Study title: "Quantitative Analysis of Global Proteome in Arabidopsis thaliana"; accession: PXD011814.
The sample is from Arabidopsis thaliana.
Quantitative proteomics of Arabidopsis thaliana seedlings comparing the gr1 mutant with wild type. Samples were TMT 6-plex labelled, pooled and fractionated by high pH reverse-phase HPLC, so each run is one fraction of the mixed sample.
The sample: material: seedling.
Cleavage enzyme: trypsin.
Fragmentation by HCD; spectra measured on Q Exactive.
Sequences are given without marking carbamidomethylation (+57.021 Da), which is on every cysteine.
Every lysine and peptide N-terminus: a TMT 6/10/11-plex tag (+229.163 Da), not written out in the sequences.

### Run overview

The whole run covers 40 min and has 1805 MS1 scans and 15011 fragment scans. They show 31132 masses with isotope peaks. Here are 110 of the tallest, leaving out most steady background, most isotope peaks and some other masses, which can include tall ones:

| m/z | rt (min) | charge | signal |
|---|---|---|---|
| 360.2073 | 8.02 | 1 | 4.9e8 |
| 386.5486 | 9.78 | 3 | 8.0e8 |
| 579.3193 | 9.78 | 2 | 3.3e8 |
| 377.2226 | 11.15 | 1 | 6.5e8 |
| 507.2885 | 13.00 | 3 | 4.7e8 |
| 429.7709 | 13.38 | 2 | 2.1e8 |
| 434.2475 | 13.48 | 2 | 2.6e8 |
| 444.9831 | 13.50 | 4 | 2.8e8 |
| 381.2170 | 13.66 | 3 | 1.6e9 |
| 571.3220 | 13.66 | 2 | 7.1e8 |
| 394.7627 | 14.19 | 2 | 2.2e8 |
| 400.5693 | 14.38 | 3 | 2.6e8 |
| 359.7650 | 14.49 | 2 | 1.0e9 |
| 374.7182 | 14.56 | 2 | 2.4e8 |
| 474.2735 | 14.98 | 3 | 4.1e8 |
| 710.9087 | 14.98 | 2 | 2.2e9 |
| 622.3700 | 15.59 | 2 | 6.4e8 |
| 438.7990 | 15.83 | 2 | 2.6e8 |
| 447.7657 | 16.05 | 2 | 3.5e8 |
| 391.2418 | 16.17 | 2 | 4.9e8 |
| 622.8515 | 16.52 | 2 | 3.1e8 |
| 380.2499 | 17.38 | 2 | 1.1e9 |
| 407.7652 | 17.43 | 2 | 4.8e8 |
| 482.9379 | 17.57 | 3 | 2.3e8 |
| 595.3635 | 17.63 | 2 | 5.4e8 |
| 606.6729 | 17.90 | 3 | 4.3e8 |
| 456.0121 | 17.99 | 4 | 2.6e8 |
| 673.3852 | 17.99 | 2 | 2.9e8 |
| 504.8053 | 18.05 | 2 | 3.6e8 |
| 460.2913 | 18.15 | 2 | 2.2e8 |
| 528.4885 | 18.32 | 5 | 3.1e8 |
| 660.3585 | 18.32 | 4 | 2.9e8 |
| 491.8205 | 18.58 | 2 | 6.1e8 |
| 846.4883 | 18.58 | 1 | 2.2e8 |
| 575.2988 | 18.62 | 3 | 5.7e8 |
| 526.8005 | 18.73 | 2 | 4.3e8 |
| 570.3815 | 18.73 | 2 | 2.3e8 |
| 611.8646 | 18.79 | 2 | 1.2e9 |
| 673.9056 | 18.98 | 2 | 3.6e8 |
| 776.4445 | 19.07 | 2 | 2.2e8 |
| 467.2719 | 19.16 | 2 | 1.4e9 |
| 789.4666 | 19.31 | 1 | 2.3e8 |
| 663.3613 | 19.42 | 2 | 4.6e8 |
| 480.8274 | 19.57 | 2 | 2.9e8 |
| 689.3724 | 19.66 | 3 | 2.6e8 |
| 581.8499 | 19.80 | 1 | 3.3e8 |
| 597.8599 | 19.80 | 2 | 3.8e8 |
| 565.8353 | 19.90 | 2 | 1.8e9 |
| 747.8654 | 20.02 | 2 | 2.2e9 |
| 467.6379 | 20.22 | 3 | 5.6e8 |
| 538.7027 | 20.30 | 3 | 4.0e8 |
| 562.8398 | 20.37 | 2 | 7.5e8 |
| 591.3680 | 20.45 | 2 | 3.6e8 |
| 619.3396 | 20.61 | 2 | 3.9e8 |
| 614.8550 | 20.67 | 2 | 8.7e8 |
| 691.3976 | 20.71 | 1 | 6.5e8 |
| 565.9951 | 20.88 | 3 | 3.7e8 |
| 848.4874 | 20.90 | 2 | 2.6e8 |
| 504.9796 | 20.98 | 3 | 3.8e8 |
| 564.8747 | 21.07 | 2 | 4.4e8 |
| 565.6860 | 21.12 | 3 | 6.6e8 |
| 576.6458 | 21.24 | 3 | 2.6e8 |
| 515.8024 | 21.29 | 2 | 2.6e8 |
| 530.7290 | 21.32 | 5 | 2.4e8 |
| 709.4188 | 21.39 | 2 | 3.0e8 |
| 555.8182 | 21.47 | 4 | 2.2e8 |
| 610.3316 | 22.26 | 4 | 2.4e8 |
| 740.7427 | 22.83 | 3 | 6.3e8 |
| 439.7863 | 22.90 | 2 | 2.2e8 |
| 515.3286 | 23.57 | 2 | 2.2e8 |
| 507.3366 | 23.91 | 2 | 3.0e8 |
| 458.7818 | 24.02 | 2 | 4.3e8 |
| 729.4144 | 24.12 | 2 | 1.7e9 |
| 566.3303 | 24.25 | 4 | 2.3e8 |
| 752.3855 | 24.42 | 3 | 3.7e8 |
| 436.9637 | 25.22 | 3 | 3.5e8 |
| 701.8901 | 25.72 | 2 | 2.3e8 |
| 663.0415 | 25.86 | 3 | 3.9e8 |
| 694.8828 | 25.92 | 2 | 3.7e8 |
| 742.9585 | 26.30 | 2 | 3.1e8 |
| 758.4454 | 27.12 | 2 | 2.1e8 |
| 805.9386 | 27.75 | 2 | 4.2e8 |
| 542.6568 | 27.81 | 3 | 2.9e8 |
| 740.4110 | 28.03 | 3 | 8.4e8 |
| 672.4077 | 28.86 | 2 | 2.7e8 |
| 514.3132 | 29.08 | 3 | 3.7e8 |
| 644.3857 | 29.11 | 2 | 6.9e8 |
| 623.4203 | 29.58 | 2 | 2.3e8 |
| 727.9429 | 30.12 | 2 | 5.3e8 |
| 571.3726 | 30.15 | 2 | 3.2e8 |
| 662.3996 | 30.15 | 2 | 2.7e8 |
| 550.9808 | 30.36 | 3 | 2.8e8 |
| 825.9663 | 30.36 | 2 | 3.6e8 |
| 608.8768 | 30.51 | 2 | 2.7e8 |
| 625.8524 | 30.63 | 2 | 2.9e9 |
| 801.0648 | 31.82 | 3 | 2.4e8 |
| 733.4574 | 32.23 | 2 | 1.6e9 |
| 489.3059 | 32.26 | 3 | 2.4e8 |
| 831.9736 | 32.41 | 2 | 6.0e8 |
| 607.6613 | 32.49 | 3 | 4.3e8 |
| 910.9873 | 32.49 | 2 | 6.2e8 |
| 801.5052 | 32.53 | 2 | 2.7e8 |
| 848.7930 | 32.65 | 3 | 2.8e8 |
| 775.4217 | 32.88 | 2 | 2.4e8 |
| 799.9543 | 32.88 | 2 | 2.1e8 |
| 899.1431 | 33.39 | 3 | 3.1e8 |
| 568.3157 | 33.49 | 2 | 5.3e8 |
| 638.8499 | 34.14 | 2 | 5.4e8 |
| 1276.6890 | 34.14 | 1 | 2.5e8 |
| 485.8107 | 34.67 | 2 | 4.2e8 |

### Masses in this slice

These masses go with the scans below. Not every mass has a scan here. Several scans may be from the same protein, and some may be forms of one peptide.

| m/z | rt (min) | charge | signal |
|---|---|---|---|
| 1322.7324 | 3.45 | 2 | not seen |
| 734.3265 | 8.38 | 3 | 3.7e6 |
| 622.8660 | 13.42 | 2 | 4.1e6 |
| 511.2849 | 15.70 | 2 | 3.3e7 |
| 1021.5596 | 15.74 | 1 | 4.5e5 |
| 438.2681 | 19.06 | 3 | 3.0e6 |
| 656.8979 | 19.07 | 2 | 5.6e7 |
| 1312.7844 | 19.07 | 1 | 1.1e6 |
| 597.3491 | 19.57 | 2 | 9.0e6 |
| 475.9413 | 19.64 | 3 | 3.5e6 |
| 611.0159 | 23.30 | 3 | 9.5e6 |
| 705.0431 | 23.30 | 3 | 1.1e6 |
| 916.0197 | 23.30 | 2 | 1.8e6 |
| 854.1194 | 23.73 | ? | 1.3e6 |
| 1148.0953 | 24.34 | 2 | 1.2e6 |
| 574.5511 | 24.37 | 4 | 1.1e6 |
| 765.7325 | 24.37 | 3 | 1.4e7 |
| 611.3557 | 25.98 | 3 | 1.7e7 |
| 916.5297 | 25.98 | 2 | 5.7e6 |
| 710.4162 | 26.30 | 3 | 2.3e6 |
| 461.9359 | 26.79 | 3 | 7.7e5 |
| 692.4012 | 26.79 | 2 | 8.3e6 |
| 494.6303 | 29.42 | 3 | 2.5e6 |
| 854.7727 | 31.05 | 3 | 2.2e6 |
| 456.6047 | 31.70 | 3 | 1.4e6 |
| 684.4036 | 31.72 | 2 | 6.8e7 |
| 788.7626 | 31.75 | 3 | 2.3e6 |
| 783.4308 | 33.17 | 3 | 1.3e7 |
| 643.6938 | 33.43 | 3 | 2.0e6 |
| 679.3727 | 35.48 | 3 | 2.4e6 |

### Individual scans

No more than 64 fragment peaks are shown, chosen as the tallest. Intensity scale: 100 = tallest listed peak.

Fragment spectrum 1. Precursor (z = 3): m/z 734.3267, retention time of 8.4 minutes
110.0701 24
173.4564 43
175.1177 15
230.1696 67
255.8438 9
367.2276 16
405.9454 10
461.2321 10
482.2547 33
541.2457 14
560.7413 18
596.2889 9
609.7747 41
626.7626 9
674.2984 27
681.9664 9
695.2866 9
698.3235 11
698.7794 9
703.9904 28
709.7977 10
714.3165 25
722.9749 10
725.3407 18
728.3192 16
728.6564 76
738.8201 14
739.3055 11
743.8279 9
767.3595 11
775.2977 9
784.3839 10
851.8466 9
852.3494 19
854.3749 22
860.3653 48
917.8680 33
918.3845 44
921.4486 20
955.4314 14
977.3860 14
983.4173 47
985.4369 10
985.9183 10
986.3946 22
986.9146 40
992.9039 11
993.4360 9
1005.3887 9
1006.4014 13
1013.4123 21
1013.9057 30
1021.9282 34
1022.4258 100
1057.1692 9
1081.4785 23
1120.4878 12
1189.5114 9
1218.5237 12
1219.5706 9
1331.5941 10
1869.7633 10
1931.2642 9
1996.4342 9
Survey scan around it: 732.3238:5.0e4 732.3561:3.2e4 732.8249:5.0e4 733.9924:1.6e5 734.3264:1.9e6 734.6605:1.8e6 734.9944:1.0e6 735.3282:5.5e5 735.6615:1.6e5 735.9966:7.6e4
Matched peaks: no assignments
Peptide call: unidentified

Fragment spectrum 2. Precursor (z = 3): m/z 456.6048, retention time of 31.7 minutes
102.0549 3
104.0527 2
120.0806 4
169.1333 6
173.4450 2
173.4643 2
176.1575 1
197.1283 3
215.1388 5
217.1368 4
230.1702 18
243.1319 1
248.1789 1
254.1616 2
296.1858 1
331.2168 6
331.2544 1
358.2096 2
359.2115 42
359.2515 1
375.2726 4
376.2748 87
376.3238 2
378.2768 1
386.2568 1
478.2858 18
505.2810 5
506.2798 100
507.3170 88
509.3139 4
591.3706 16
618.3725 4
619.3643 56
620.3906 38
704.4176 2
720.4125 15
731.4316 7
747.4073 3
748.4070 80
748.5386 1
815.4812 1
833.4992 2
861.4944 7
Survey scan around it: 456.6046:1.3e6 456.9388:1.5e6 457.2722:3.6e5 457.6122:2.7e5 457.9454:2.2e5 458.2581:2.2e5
Matched peaks: 376.2748 (y1), 507.3170 (y2), 254.1616 (y2++), 359.2115 (b1), 506.2798 (b2), 619.3643 (b3), 748.4070 (b4), 861.4944 (b5), 359.2515 (y1-NH3), 731.4316 (y4-H2O), 331.2168 (a1), 478.2858 (a2), 591.3706 (a3), 720.4125 (a4), 833.4992 (a5), 215.1388 (internal IE-CO), 243.1319 (internal IE), 102.0549 (imm. E), 104.0527 (imm. M), 120.0806 (imm. F), 230.1702 (intact tag)
Peptide call: EFIELMK
Conf.: almost certain, 98%

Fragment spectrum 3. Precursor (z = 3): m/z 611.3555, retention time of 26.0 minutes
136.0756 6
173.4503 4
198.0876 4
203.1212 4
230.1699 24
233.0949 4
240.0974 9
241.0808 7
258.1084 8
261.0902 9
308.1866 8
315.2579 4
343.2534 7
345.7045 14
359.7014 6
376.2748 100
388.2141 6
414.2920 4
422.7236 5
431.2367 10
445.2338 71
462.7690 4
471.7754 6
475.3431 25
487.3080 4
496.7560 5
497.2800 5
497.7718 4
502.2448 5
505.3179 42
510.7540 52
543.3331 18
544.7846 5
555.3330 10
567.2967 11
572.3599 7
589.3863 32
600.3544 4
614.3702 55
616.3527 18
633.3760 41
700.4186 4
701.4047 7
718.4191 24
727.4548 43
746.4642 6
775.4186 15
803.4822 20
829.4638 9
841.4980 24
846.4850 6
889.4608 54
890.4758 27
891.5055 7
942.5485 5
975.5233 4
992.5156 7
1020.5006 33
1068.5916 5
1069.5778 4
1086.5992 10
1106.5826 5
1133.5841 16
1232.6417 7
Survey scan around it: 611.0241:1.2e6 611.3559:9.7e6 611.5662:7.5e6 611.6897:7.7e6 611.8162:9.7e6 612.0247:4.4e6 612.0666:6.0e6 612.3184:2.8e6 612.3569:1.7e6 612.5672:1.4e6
Matched peaks: 376.2748 (y1), 505.3179 (y2), 633.3760 (y3), 746.4642 (y4), 803.4822 (y5), 343.2534 (b1), 414.2920 (b2), 543.3331 (b3), 614.3702 (b4), 727.4548 (b5), 841.4980 (b6), 942.5485 (b7), 1086.5992 (b9), 487.3080 (y2-H2O), 616.3527 (y3-NH3), 308.1866 (y3-H2O++), 1068.5916 (b9-H2O), 1069.5778 (b9-NH3), 315.2579 (a1), 240.0974 (internal QE-H2O), 258.1084 (internal QE), 230.1699 (intact tag)
Peptide call: IAEALNTSGLQEK
Conf.: almost certain, 99%

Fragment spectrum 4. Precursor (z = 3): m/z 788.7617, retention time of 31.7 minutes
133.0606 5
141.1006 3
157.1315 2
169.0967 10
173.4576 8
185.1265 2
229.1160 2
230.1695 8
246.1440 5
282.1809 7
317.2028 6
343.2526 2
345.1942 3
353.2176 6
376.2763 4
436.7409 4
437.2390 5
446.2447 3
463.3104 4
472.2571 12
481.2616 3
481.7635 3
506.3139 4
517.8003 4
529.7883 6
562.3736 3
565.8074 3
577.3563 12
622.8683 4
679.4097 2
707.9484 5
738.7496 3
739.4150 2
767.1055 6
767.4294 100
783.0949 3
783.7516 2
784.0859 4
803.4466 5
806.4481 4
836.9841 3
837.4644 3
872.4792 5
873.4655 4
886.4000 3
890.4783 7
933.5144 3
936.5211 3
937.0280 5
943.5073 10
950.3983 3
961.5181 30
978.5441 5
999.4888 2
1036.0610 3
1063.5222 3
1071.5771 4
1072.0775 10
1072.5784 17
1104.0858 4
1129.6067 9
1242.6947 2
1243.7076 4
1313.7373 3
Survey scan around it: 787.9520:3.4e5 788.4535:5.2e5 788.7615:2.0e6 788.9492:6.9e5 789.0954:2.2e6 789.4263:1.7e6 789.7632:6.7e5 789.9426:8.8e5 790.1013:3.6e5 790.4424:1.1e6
Matched peaks: 376.2763 (y1), 463.3104 (y2), 562.3736 (y3), 806.4481 (y5), 707.9484 (y10++), 836.9841 (y12++), 937.0280 (y14++), 345.1942 (b1), 950.3983 (b6), 886.4000 (b6-CH4SO), 999.4888 (b7-CH4SO), 317.2028 (a1), 767.4294 (parent-CH4SO+++), 783.0949 (parent-NH3+++), 230.1695 (intact tag)
Peptide call: DM[Oxidation]AEEELIILRDEVSK
Conf.: highly likely, 90%

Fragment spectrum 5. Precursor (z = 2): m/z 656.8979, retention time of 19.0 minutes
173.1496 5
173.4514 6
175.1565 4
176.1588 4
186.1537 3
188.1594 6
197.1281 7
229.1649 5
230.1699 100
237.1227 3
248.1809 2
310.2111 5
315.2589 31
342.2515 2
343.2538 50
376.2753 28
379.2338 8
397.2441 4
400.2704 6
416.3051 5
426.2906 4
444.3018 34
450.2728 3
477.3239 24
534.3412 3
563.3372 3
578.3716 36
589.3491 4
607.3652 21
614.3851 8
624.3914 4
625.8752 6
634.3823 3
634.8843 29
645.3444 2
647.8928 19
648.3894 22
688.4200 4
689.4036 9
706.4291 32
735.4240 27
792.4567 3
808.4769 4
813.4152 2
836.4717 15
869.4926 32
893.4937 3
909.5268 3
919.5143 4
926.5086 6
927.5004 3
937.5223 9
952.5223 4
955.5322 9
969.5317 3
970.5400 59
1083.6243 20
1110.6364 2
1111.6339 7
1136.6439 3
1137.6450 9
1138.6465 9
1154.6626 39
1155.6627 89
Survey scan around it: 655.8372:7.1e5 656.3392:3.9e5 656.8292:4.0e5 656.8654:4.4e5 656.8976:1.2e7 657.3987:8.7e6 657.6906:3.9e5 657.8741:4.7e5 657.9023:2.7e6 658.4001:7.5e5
Matched peaks: 376.2753 (y1), 477.3239 (y2), 578.3716 (y3), 706.4291 (y4), 869.4926 (y5), 970.5400 (y6), 343.2538 (b1), 444.3018 (b2), 607.3652 (b3), 735.4240 (b4), 836.4717 (b5), 937.5223 (b6), 688.4200 (y4-H2O), 689.4036 (y4-NH3), 952.5223 (y6-H2O), 426.2906 (b2-H2O), 589.3491 (b3-H2O), 919.5143 (b6-H2O), 315.2589 (a1), 416.3051 (a2), 808.4769 (a5), 909.5268 (a6), 647.8928 (parent-H2O++), 648.3894 (parent-NH3++), 230.1699 (intact tag)
Peptide call: LTYQTTK
Conf.: almost certain, 99%

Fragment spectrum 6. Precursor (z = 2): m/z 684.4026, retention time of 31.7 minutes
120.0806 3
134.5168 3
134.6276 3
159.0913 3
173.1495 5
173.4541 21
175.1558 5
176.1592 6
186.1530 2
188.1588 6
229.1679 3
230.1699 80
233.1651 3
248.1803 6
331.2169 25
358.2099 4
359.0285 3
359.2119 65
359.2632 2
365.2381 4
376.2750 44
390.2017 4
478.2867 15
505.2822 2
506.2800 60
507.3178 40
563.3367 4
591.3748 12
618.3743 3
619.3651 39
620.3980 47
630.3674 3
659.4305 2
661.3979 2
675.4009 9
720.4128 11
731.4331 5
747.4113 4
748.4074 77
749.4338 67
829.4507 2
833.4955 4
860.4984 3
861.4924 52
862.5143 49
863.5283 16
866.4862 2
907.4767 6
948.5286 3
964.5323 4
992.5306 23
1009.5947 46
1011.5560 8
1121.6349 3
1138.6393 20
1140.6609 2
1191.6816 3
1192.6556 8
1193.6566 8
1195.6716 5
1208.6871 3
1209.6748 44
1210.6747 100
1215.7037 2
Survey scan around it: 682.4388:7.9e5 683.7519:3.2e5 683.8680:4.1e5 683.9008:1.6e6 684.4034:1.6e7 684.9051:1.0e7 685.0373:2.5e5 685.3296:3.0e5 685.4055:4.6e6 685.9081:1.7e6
Same neutral mass as scan 2, in a different charge state and at about the same time. Shared peaks include scan 2's b1, b2, b3, b4, b5, y1 and y2.
Matched peaks: 376.2750 (y1), 507.3178 (y2), 620.3980 (y3), 749.4338 (y4), 1009.5947 (y6), 359.2119 (b1), 506.2800 (b2), 619.3651 (b3), 748.4074 (b4), 861.4924 (b5), 992.5306 (b6), 731.4331 (y4-H2O), 331.2169 (a1), 478.2867 (a2), 591.3748 (a3), 720.4128 (a4), 833.4955 (a5), 964.5323 (a6), 675.4009 (parent-H2O++), 390.2017 (internal FIE), 120.0806 (imm. F), 230.1699 (intact tag)
Peptide call: EFIELMK
Conf.: almost certain, 99%

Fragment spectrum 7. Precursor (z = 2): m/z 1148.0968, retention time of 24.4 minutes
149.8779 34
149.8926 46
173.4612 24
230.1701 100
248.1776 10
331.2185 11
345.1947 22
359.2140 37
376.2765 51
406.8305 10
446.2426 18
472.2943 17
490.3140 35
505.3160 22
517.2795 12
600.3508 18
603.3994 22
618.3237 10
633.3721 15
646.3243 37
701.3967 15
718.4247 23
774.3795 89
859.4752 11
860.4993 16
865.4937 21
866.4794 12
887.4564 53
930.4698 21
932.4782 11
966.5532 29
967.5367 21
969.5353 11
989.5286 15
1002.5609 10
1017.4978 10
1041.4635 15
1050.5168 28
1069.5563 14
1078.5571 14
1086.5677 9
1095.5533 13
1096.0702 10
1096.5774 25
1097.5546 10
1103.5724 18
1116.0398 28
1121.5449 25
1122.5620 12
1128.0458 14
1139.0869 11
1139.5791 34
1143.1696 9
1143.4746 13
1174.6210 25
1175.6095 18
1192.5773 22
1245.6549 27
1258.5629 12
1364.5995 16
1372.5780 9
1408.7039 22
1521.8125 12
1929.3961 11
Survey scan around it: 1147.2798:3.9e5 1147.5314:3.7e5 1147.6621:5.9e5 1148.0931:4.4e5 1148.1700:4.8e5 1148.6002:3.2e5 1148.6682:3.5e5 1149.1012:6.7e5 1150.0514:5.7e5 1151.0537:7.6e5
Matched peaks: 376.2765 (y1), 505.3160 (y2), 633.3721 (y3), 860.4993 (y5), 989.5286 (y6), 1103.5724 (y7), 1174.6210 (y8), 1245.6549 (y9), 1408.7039 (y10), 1521.8125 (y11), 345.1947 (b1), 446.2426 (b2), 517.2795 (b3), 646.3243 (b4), 774.3795 (b5), 887.4564 (b6), 1050.5168 (b7), 1086.5677 (y7-NH3), 618.3237 (a4), 1139.0869 (parent-H2O++), 1139.5791 (parent-NH3++), 230.1701 (intact tag)
Peptide call: DTAEQIYAANENLQEK
Conf.: almost certain, 99%

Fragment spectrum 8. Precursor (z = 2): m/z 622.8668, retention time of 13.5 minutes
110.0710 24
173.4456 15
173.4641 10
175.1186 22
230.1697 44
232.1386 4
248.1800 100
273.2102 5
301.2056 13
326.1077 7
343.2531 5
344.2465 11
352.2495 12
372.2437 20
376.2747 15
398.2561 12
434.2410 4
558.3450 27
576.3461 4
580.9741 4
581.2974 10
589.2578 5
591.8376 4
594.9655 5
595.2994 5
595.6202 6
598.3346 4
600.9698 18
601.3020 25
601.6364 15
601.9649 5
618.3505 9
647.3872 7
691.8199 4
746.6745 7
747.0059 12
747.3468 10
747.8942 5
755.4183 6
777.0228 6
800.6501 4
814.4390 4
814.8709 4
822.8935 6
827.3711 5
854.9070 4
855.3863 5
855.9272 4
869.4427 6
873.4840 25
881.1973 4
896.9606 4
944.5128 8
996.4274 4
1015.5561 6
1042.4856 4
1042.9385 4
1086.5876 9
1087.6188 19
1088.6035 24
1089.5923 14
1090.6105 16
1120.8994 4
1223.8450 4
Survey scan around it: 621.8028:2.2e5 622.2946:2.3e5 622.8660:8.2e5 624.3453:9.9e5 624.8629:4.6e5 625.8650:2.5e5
Matched peaks: 376.2747 (y1), 576.3461 (y3), 647.3872 (y4), 873.4840 (y6), 944.5128 (y7), 301.2056 (b1), 372.2437 (b2), 598.3346 (b4), 869.4427 (b7), 558.3450 (y3-H2O), 273.2102 (a1), 344.2465 (a2), 230.1697 (intact tag)
Peptide call: AAPEAAEK
Conf.: highly likely, 95%

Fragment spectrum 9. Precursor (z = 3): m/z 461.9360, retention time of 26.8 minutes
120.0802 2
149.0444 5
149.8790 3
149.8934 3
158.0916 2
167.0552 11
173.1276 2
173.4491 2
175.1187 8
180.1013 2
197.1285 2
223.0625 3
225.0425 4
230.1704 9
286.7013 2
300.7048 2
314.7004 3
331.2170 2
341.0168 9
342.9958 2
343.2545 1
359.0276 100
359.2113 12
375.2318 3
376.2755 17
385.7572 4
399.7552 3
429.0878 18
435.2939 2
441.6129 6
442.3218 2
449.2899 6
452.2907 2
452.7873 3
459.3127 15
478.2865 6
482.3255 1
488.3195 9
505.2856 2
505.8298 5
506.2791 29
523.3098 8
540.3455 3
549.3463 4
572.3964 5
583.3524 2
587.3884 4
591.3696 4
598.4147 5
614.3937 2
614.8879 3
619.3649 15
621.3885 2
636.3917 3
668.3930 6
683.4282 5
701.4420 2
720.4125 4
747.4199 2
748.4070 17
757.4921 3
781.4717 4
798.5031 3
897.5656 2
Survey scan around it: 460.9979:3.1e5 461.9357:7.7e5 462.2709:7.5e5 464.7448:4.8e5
Against scan 2, this peptide measures about 15.99 Da heavier. Shared peaks include scan 2's b1, b2, b3, b4 and y1. Moved by the same mass: scan 2's y2 to 523.3098.
Matched peaks: 376.2755 (y1), 523.3098 (y2), 636.3917 (y3), 359.2113 (b1), 506.2791 (b2), 619.3649 (b3), 748.4070 (b4), 459.3127 (y2-CH4SO), 572.3964 (y3-CH4SO), 701.4420 (y4-CH4SO), 747.4199 (y4-H2O), 331.2170 (a1), 478.2865 (a2), 591.3696 (a3), 720.4125 (a4), 120.0802 (imm. F), 230.1704 (intact tag)
Peptide call: EFIELM[Oxidation]K
Conf.: almost certain, 99%
Looks chimeric with: RLEGLVLSIR (3+), giving 175.1187 (y1), 375.2318 (y3), 488.3195 (y4), 587.3884 (y5), 757.4921 (y7), 798.5031 (b5), 897.5656 (b6)

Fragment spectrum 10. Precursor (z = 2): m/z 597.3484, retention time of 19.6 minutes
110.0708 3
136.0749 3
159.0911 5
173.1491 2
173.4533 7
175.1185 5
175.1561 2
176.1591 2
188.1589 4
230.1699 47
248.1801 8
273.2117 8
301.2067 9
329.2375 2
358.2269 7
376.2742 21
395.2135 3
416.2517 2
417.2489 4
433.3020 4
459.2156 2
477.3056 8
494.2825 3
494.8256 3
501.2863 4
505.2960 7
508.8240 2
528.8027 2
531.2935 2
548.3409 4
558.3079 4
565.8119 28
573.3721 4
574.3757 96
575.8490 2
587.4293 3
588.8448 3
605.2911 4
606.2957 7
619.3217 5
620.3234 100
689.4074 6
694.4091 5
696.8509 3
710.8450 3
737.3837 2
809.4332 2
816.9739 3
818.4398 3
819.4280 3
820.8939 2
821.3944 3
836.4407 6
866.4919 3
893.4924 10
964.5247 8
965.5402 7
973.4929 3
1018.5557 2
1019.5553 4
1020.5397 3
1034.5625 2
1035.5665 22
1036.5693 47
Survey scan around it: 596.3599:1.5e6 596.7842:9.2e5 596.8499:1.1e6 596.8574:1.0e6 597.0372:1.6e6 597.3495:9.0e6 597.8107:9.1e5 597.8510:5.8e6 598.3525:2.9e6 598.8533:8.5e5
Matched peaks: 376.2742 (y1), 574.3757 (y3), 689.4074 (y4), 893.4924 (y6), 301.2067 (b1), 358.2269 (b2), 505.2960 (b3), 620.3234 (b4), 273.2117 (a1), 477.3056 (a3), 230.1699 (intact tag)
Peptide call: AGFDPTK
Conf.: highly likely, 95%

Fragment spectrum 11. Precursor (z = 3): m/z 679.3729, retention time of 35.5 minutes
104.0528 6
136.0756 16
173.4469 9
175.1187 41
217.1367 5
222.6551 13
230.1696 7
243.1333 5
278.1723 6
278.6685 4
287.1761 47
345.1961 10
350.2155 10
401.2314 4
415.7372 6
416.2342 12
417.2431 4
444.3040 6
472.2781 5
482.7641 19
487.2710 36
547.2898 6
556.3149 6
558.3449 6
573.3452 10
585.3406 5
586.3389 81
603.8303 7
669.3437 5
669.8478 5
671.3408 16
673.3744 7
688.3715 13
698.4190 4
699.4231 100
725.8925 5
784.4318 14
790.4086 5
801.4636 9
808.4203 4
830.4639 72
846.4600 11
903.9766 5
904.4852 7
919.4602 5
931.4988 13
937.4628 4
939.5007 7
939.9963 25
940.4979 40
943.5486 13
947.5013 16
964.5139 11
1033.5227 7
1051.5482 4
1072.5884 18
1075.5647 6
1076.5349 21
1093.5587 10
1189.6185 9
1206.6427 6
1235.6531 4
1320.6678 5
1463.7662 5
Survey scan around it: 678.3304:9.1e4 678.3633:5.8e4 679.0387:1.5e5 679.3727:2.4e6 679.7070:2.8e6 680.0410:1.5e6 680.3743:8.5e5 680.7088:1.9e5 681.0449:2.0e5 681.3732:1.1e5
Matched peaks: 175.1187 (y1), 444.3040 (y3), 222.6551 (y3++), 573.3452 (y4), 287.1761 (y4++), 688.3715 (y5), 801.4636 (y6), 401.2314 (y6++), 964.5139 (y7), 482.7641 (y7++), 1093.5587 (y8), 547.2898 (y8++), 1206.6427 (y9), 603.8303 (y9++), 669.3437 (y10++), 725.8925 (y11++), 846.4600 (y14++), 345.1961 (b1), 416.2342 (b2), 487.2710 (b3), 586.3389 (b4), 699.4231 (b5), 830.4639 (b6), 943.5486 (b7), 1072.5884 (b8), 1235.6531 (b9), 1463.7662 (b11), 931.4988 (b14++), 556.3149 (y4-NH3), 278.1723 (y4-H2O++), 671.3408 (y5-NH3), 784.4318 (y6-NH3), 947.5013 (y7-NH3), 1076.5349 (y8-NH3), 1189.6185 (y9-NH3), 1320.6678 (y10-NH3), 558.3449 (a4), 673.3744 (parent-H2O+++), 243.1333 (internal IE), 104.0528 (imm. M), 136.0756 (imm. Y), 230.1696 (intact tag), 669.8478 (y10++ iso1)
Peptide call: DAAVLMIEYIDEIRR
Conf.: almost certain, 99%

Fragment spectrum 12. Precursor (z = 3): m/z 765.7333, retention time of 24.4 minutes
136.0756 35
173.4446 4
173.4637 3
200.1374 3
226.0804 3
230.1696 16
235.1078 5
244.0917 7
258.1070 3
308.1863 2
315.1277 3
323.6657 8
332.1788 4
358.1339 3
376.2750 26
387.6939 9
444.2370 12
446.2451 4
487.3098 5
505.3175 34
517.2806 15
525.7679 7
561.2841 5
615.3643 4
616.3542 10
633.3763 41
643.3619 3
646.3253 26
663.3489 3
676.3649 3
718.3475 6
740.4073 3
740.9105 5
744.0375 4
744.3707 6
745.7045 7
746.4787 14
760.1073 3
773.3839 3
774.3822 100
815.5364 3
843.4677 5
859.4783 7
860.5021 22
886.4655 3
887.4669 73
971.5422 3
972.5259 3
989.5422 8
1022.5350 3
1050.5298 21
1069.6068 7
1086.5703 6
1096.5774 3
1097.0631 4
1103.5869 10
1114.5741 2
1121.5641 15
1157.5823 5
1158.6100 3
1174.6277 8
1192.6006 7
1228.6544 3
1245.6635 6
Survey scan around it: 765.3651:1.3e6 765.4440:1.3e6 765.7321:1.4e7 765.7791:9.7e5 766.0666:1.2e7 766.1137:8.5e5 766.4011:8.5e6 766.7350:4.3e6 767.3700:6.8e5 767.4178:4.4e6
Same neutral mass as scan 7, in a different charge state and at about the same time. Recurring here: that scan's y1, y2, y3, y5, y6, y7, y8 and y9.
Matched peaks: 376.2750 (y1), 505.3175 (y2), 633.3763 (y3), 860.5021 (y5), 989.5422 (y6), 1103.5869 (y7), 1174.6277 (y8), 1245.6635 (y9), 446.2451 (b2), 517.2806 (b3), 646.3253 (b4), 774.3822 (b5), 887.4669 (b6), 1050.5298 (b7), 1121.5641 (b8), 1192.6006 (b9), 487.3098 (y2-H2O), 615.3643 (y3-H2O), 616.3542 (y3-NH3), 308.1863 (y3-H2O++), 971.5422 (y6-H2O), 972.5259 (y6-NH3), 1086.5703 (y7-NH3), 1022.5350 (a7), 226.0804 (internal NE-H2O), 235.1078 (internal YA), 244.0917 (internal NE), 258.1070 (internal EQ), 315.1277 (internal ANE), 358.1339 (internal NEN), 136.0756 (imm. Y), 230.1696 (intact tag)
Peptide call: DTAEQIYAANENLQEK
Conf.: almost certain, 99%

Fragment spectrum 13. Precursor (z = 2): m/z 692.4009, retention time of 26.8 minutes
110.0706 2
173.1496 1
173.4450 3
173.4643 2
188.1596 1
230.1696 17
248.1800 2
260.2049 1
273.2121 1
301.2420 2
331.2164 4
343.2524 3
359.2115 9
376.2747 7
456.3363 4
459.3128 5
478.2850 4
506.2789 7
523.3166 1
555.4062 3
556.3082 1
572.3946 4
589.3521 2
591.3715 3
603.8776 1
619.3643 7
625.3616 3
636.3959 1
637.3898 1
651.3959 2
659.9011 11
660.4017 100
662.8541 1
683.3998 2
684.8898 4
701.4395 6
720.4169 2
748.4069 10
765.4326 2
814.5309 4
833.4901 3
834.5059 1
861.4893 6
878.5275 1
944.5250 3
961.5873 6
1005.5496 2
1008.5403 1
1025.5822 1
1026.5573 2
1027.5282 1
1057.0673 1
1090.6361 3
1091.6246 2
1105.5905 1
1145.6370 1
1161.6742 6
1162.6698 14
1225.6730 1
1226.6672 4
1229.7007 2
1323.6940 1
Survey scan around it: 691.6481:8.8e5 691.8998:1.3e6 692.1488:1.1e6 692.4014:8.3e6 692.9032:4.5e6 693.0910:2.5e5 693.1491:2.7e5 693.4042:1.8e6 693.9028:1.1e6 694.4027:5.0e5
Same neutral mass as scan 9, at another charge and at about the same time. Shared peaks include that scan's b1, b2, b3, b4, y1, y2 and y3.
Matched peaks: 376.2747 (y1), 523.3166 (y2), 636.3959 (y3), 765.4326 (y4), 878.5275 (y5), 1025.5822 (y6), 359.2115 (b1), 506.2789 (b2), 619.3643 (b3), 748.4069 (b4), 861.4893 (b5), 1008.5403 (b6), 459.3128 (y2-CH4SO), 572.3946 (y3-CH4SO), 701.4395 (y4-CH4SO), 961.5873 (y6-CH4SO), 944.5250 (b6-CH4SO), 331.2164 (a1), 478.2850 (a2), 591.3715 (a3), 833.4901 (a5), 660.4017 (parent-CH4SO++), 683.3998 (parent-H2O++), 230.1696 (intact tag)
Peptide call: EFIELM[Oxidation]K
Conf.: almost certain, 99%

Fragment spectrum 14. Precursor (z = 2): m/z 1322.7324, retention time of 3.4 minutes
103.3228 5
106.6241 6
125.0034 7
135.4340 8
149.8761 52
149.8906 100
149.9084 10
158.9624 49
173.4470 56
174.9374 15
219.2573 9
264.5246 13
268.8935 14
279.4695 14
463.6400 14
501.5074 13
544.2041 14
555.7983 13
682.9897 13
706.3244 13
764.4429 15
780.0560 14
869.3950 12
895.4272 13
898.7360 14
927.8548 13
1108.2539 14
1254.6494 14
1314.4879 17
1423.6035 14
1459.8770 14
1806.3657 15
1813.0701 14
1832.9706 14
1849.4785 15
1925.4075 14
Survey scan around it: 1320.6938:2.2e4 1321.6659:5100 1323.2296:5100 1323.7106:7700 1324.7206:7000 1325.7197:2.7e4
Matched peaks: no assignments
Peptide call: no confident match

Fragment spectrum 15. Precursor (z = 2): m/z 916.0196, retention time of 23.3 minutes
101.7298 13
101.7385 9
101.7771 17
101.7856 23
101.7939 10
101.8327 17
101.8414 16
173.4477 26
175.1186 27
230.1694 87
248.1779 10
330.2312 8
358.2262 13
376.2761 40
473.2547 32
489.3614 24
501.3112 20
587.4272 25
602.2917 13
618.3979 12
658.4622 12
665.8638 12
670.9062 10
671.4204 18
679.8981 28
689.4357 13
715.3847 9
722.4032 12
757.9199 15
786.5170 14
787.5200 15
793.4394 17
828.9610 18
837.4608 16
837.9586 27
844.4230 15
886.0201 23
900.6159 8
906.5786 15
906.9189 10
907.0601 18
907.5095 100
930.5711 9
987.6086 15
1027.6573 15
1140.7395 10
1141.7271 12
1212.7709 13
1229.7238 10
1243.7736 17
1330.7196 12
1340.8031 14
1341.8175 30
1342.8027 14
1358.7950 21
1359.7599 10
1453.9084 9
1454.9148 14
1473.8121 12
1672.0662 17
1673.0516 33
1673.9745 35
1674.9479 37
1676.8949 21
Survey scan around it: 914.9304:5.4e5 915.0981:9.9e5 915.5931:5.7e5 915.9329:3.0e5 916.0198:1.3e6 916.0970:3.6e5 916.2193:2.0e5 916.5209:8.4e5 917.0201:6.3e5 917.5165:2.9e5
Matched peaks: 175.1186 (y1), 501.3112 (y5), 987.6086 (y7), 1229.7238 (y9), 1358.7950 (y10), 679.8981 (y10++), 1473.8121 (y11), 358.2262 (b1), 473.2547 (b2), 602.2917 (b3), 715.3847 (b4), 844.4230 (b5), 1330.7196 (b7), 665.8638 (b7++), 722.4032 (b8++), 757.9199 (b9++), 793.4394 (b10++), 828.9610 (b11++), 330.2312 (a1), 907.5095 (parent-NH3++), 230.1694 (intact tag)
Peptide call: QDELEKELAAAR
Conf.: almost certain, 99%
Looks chimeric with: KAQLQLAEIK (2+), giving 376.2761 (y1), 489.3614 (y2), 618.3979 (y3), 658.4622 (b2), 689.4357 (y4), 786.5170 (b3), 1027.6573 (b5), 1140.7395 (b6), 1453.9084 (b9)

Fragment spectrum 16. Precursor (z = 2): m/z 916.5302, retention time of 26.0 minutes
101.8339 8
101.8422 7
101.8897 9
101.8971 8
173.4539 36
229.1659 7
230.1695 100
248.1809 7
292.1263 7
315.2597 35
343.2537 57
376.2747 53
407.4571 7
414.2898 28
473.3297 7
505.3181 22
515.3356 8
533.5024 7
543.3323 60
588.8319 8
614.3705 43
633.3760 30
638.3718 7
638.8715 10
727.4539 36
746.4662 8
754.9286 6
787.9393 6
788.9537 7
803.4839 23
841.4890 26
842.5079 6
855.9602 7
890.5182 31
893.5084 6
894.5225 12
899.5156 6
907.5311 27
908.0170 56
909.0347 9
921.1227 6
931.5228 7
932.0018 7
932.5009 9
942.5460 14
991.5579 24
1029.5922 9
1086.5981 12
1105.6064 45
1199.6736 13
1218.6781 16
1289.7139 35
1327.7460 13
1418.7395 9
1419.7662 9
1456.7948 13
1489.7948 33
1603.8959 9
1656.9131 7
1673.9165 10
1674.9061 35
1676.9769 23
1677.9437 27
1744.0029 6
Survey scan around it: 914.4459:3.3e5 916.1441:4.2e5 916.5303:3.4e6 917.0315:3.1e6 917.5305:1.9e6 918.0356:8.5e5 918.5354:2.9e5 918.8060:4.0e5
The same neutral mass as scan 3, in a different charge state and at about the same time. Shared peaks include scan 3's b6, b7, b9, y1, y2, y3, y4 and y5.
Matched peaks: 376.2747 (y1), 505.3181 (y2), 633.3760 (y3), 746.4662 (y4), 803.4839 (y5), 890.5182 (y6), 991.5579 (y7), 1105.6064 (y8), 1218.6781 (y9), 1289.7139 (y10), 1489.7948 (y12), 343.2537 (b1), 414.2898 (b2), 543.3323 (b3), 614.3705 (b4), 727.4539 (b5), 841.4890 (b6), 942.5460 (b7), 1029.5922 (b8), 1086.5981 (b9), 1199.6736 (b10), 1327.7460 (b11), 1456.7948 (b12), 315.2597 (a1), 515.3356 (a3), 907.5311 (parent-H2O++), 908.0170 (parent-NH3++), 230.1695 (intact tag)
Peptide call: IAEALNTSGLQEK
Conf.: almost certain, 99%

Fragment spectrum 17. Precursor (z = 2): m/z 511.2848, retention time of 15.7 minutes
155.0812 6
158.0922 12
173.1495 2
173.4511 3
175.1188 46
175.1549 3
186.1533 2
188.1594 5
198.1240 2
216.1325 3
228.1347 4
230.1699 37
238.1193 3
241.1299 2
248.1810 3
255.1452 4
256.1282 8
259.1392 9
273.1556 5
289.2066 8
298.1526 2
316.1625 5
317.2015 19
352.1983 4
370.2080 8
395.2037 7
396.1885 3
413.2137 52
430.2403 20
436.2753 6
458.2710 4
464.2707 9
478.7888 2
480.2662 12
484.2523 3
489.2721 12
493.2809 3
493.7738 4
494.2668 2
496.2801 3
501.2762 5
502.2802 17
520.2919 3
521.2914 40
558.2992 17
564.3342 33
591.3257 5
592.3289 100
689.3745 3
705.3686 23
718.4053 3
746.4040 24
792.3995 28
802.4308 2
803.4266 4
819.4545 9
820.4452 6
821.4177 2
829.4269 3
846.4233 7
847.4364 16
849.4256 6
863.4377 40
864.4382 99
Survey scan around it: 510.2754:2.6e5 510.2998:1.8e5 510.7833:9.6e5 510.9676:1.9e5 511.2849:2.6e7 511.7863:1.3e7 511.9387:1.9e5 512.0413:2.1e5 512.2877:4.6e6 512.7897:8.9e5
Matched peaks: 175.1188 (y1), 430.2403 (y4), 501.2762 (y5), 558.2992 (y6), 705.3686 (y7), 317.2015 (b1), 464.2707 (b2), 521.2914 (b3), 592.3289 (b4), 689.3745 (b5), 746.4040 (b6), 158.0922 (y1-NH3), 259.1392 (y2-NH3), 316.1625 (y3-NH3), 413.2137 (y4-NH3), 484.2523 (y5-NH3), 289.2066 (a1), 436.2753 (a2), 564.3342 (a4), 718.4053 (a6), 502.2802 (parent-H2O++), 155.0812 (internal PG), 238.1193 (internal PGT-H2O), 256.1282 (internal PGT), 230.1699 (intact tag)
Peptide call: SFGAPGTR
Conf.: almost certain, 99%

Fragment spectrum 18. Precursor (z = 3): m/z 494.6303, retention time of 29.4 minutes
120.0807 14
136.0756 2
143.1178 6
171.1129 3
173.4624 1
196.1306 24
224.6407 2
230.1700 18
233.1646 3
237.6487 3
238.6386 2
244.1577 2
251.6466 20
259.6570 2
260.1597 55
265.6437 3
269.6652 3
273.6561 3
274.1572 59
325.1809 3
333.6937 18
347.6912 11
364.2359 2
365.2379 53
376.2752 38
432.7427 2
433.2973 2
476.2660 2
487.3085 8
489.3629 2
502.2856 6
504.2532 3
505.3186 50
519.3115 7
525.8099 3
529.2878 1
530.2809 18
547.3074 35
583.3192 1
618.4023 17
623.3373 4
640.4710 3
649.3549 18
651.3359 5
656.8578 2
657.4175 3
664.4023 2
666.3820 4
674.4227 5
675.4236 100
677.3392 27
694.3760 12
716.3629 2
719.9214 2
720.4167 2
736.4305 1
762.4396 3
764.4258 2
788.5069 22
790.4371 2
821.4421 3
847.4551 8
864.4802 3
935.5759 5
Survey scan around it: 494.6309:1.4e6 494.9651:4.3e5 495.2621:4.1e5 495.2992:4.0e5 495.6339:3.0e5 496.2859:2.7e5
Matched peaks: no assignments
Peptide call: no reliable match

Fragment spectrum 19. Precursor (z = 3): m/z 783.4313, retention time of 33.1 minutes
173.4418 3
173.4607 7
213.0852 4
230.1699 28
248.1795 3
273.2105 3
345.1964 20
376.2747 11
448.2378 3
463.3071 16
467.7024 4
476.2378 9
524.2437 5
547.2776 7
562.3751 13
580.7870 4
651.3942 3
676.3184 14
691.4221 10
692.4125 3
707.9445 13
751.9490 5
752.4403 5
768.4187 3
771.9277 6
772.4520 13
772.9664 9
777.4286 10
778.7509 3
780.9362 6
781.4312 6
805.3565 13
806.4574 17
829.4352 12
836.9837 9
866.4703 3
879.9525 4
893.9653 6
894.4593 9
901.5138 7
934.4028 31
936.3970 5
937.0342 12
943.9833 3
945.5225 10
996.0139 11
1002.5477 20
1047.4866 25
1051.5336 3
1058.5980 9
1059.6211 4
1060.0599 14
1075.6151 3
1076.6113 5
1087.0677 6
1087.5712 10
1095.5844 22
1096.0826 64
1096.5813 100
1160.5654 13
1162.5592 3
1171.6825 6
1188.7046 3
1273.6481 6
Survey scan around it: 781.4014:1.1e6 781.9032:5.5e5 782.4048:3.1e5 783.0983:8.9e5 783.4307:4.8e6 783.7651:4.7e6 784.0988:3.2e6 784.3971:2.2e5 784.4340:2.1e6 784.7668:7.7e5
Against scan 4, this peptide measures about 15.99 Da lighter. Shared peaks include that scan's b1, y1, y2, y3, y5, y10++, y12++ and y14++. Shifted by that mass: that scan's b6 to 934.4028.
Matched peaks: 376.2747 (y1), 463.3071 (y2), 562.3751 (y3), 691.4221 (y4), 806.4574 (y5), 1075.6151 (y7), 1188.7046 (y8), 651.3942 (y9++), 707.9445 (y10++), 772.4520 (y11++), 836.9837 (y12++), 901.5138 (y13++), 937.0342 (y14++), 1002.5477 (y15++), 345.1964 (b1), 476.2378 (b2), 547.2776 (b3), 676.3184 (b4), 805.3565 (b5), 934.4028 (b6), 1047.4866 (b7), 1160.5654 (b8), 1273.6481 (b9), 771.9277 (b11++), 829.4352 (b12++), 893.9653 (b13++), 945.5225 (y6-NH3), 1058.5980 (y7-NH3), 1171.6825 (y8-NH3), 448.2378 (a2), 777.4286 (parent-H2O+++), 230.1699 (intact tag), 894.4593 (b13++ iso1)
Peptide call: DMAEEELIILRDEVSK
Conf.: almost certain, 99%

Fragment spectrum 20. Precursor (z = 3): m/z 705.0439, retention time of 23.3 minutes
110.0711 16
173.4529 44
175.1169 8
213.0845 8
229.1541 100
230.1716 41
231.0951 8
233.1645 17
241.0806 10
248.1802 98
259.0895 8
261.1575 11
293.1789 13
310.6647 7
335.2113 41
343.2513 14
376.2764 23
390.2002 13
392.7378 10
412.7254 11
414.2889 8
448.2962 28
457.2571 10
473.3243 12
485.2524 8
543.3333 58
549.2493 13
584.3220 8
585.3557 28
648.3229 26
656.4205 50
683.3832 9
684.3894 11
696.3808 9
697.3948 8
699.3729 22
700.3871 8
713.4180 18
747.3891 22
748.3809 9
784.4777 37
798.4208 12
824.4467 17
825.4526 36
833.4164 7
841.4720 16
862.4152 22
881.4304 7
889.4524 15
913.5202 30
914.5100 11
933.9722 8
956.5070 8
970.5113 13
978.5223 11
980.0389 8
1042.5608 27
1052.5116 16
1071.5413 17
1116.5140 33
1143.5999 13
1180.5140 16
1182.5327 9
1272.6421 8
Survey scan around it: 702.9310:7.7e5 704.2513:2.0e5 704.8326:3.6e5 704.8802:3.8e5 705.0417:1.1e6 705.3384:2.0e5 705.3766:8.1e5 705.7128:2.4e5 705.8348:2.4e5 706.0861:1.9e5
Matched peaks: no assignments
Peptide call: no reliable match

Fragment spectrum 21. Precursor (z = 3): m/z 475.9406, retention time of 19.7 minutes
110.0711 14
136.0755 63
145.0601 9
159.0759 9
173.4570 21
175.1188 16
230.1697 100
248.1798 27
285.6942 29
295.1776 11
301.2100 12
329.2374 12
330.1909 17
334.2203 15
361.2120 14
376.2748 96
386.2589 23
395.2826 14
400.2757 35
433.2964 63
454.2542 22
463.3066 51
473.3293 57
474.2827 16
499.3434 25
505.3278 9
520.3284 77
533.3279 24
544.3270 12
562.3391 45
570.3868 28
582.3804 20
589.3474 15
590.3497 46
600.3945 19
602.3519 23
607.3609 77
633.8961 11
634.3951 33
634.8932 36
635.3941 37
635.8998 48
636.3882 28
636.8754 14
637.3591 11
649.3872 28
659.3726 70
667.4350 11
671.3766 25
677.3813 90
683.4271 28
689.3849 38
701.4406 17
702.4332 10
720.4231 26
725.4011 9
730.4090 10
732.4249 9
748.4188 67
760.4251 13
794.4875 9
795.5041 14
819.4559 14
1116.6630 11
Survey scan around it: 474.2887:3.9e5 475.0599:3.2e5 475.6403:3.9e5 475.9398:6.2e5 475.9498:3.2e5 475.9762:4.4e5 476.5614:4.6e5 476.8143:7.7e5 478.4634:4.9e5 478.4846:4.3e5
Matched peaks: 376.2748 (y1), 463.3066 (y2), 520.3284 (y3), 607.3609 (y4), 329.2374 (b1), 386.2589 (b2), 533.3279 (b3), 590.3497 (b4), 677.3813 (b5), 748.4188 (b6), 819.4559 (b7), 589.3474 (y4-H2O), 295.1776 (y4-H2O++), 659.3726 (b5-H2O), 730.4090 (b6-H2O), 505.3278 (a3), 649.3872 (a5), 720.4231 (a6), 230.1697 (intact tag)
Peptide call: VGFGSAASGSK
Conf.: almost certain, 99%

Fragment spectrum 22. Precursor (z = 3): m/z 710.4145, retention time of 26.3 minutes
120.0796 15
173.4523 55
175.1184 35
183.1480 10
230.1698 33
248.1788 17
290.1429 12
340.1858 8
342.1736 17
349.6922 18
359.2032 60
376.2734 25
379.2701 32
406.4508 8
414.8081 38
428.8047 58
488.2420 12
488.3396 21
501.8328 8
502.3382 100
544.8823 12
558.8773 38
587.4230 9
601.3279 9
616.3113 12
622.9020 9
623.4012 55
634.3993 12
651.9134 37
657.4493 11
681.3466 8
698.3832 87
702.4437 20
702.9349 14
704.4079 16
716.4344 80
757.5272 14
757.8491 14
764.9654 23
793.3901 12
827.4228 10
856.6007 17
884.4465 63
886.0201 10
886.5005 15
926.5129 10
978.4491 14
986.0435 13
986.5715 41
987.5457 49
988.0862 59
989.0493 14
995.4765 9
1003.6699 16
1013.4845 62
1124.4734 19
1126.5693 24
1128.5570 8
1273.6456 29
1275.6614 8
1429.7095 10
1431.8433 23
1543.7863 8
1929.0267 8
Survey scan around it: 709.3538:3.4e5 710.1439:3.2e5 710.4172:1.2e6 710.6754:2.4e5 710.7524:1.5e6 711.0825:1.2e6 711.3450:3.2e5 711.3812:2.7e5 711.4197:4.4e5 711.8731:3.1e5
Matched peaks: 175.1184 (y1), 359.2032 (y3), 488.2420 (y4), 601.3279 (y5), 698.3832 (y6), 349.6922 (y6++), 827.4228 (y7), 884.4465 (y8), 1013.4845 (y9), 1126.5693 (y10), 1273.6456 (y11), 1429.7095 (y13), 587.4230 (b1), 757.5272 (b3), 379.2701 (b3++), 856.6007 (b4), 428.8047 (b4++), 1003.6699 (b5), 502.3382 (b5++), 558.8773 (b6++), 623.4012 (b7++), 651.9134 (b8++), 1431.8433 (b9), 716.4344 (b9++), 764.9654 (b10++), 886.0201 (b12++), 342.1736 (y3-NH3), 681.3466 (y6-NH3), 995.4765 (y9-H2O), 704.4079 (parent-H2O+++), 340.1858 (internal EPI), 120.0796 (imm. F), 230.1698 (intact tag)
Peptide call: KIGVFIEGEPIEPSR
Conf.: almost certain, 99%

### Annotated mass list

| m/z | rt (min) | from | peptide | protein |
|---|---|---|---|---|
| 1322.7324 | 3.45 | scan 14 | unassigned | - |
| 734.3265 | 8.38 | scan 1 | unassigned | - |
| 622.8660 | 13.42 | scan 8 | AAPEAAEK | CAC3 |
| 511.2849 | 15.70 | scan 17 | SFGAPGTR | CARA |
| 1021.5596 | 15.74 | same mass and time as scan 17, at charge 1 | SFGAPGTR | CARA |
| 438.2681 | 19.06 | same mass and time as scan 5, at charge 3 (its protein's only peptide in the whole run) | LTYQTTK | RPL34B (rests on one peptide) |
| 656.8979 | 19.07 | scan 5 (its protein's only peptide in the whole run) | LTYQTTK | RPL34B (rests on one peptide) |
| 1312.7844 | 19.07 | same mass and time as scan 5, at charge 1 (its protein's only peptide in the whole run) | LTYQTTK | RPL34B (rests on one peptide) |
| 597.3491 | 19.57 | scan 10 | AGFDPTK | LYSA1 (or a close relative) |
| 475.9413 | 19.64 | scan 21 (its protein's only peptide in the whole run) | VGFGSAASGSK | FLA8 (rests on one peptide) |
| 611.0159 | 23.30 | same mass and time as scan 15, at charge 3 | QDELEKELAAAR | CAC3 |
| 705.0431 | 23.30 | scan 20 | unassigned | - |
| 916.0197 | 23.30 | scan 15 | QDELEKELAAAR | CAC3 |
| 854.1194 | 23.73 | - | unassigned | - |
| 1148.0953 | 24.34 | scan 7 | DTAEQIYAANENLQEK | CAC3 |
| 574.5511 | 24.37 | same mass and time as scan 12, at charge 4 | DTAEQIYAANENLQEK | CAC3 |
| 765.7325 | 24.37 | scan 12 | DTAEQIYAANENLQEK | CAC3 |
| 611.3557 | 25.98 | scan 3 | IAEALNTSGLQEK | CAC3 |
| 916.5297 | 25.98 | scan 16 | IAEALNTSGLQEK | CAC3 |
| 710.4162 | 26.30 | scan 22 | KIGVFIEGEPIEPSR | CAC3 |
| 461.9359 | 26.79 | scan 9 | EFIELM[Oxidation]K | CARA |
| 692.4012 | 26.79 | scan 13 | EFIELM[Oxidation]K | CARA |
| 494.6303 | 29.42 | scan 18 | unassigned | - |
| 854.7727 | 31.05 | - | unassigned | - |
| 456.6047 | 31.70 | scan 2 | EFIELMK | CARA |
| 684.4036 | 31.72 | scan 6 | EFIELMK | CARA |
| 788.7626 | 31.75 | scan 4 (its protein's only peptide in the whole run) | DM[Oxidation]AEEELIILRDEVSK | RPS13 (rests on one peptide) |
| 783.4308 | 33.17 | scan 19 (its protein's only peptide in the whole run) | DMAEEELIILRDEVSK | RPS13 (rests on one peptide) |
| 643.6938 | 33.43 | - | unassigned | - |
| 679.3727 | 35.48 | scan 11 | DAAVLMIEYIDEIRR | LYSA1 (or a close relative) |

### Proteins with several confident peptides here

- Scans 2, 6, 9, 13 and 17: 2 peptides of Carbamoyl phosphate synthase small chain, chloroplastic (CARA, Q9LVW7). These scans cover residues 72-79 and 418-424 of its 430 residues.
- Scans 3, 7, 8, 12, 15, 16 and 22: 5 peptides of Acetyl-coenzyme A carboxylase carboxyl transferase subunit alpha, chloroplastic (CAC3, Q9LD43). These scans cover residues 332-339, 404-418, 636-651 and 710-734 of its 769 residues.
- Scans 10 and 11: 2 peptides of Diaminopimelate decarboxylase 1, chloroplastic (LYSA1, Q949X7). These scans cover residues 157-163 and 277-291 of its 484 residues. Each could also come from a close relative.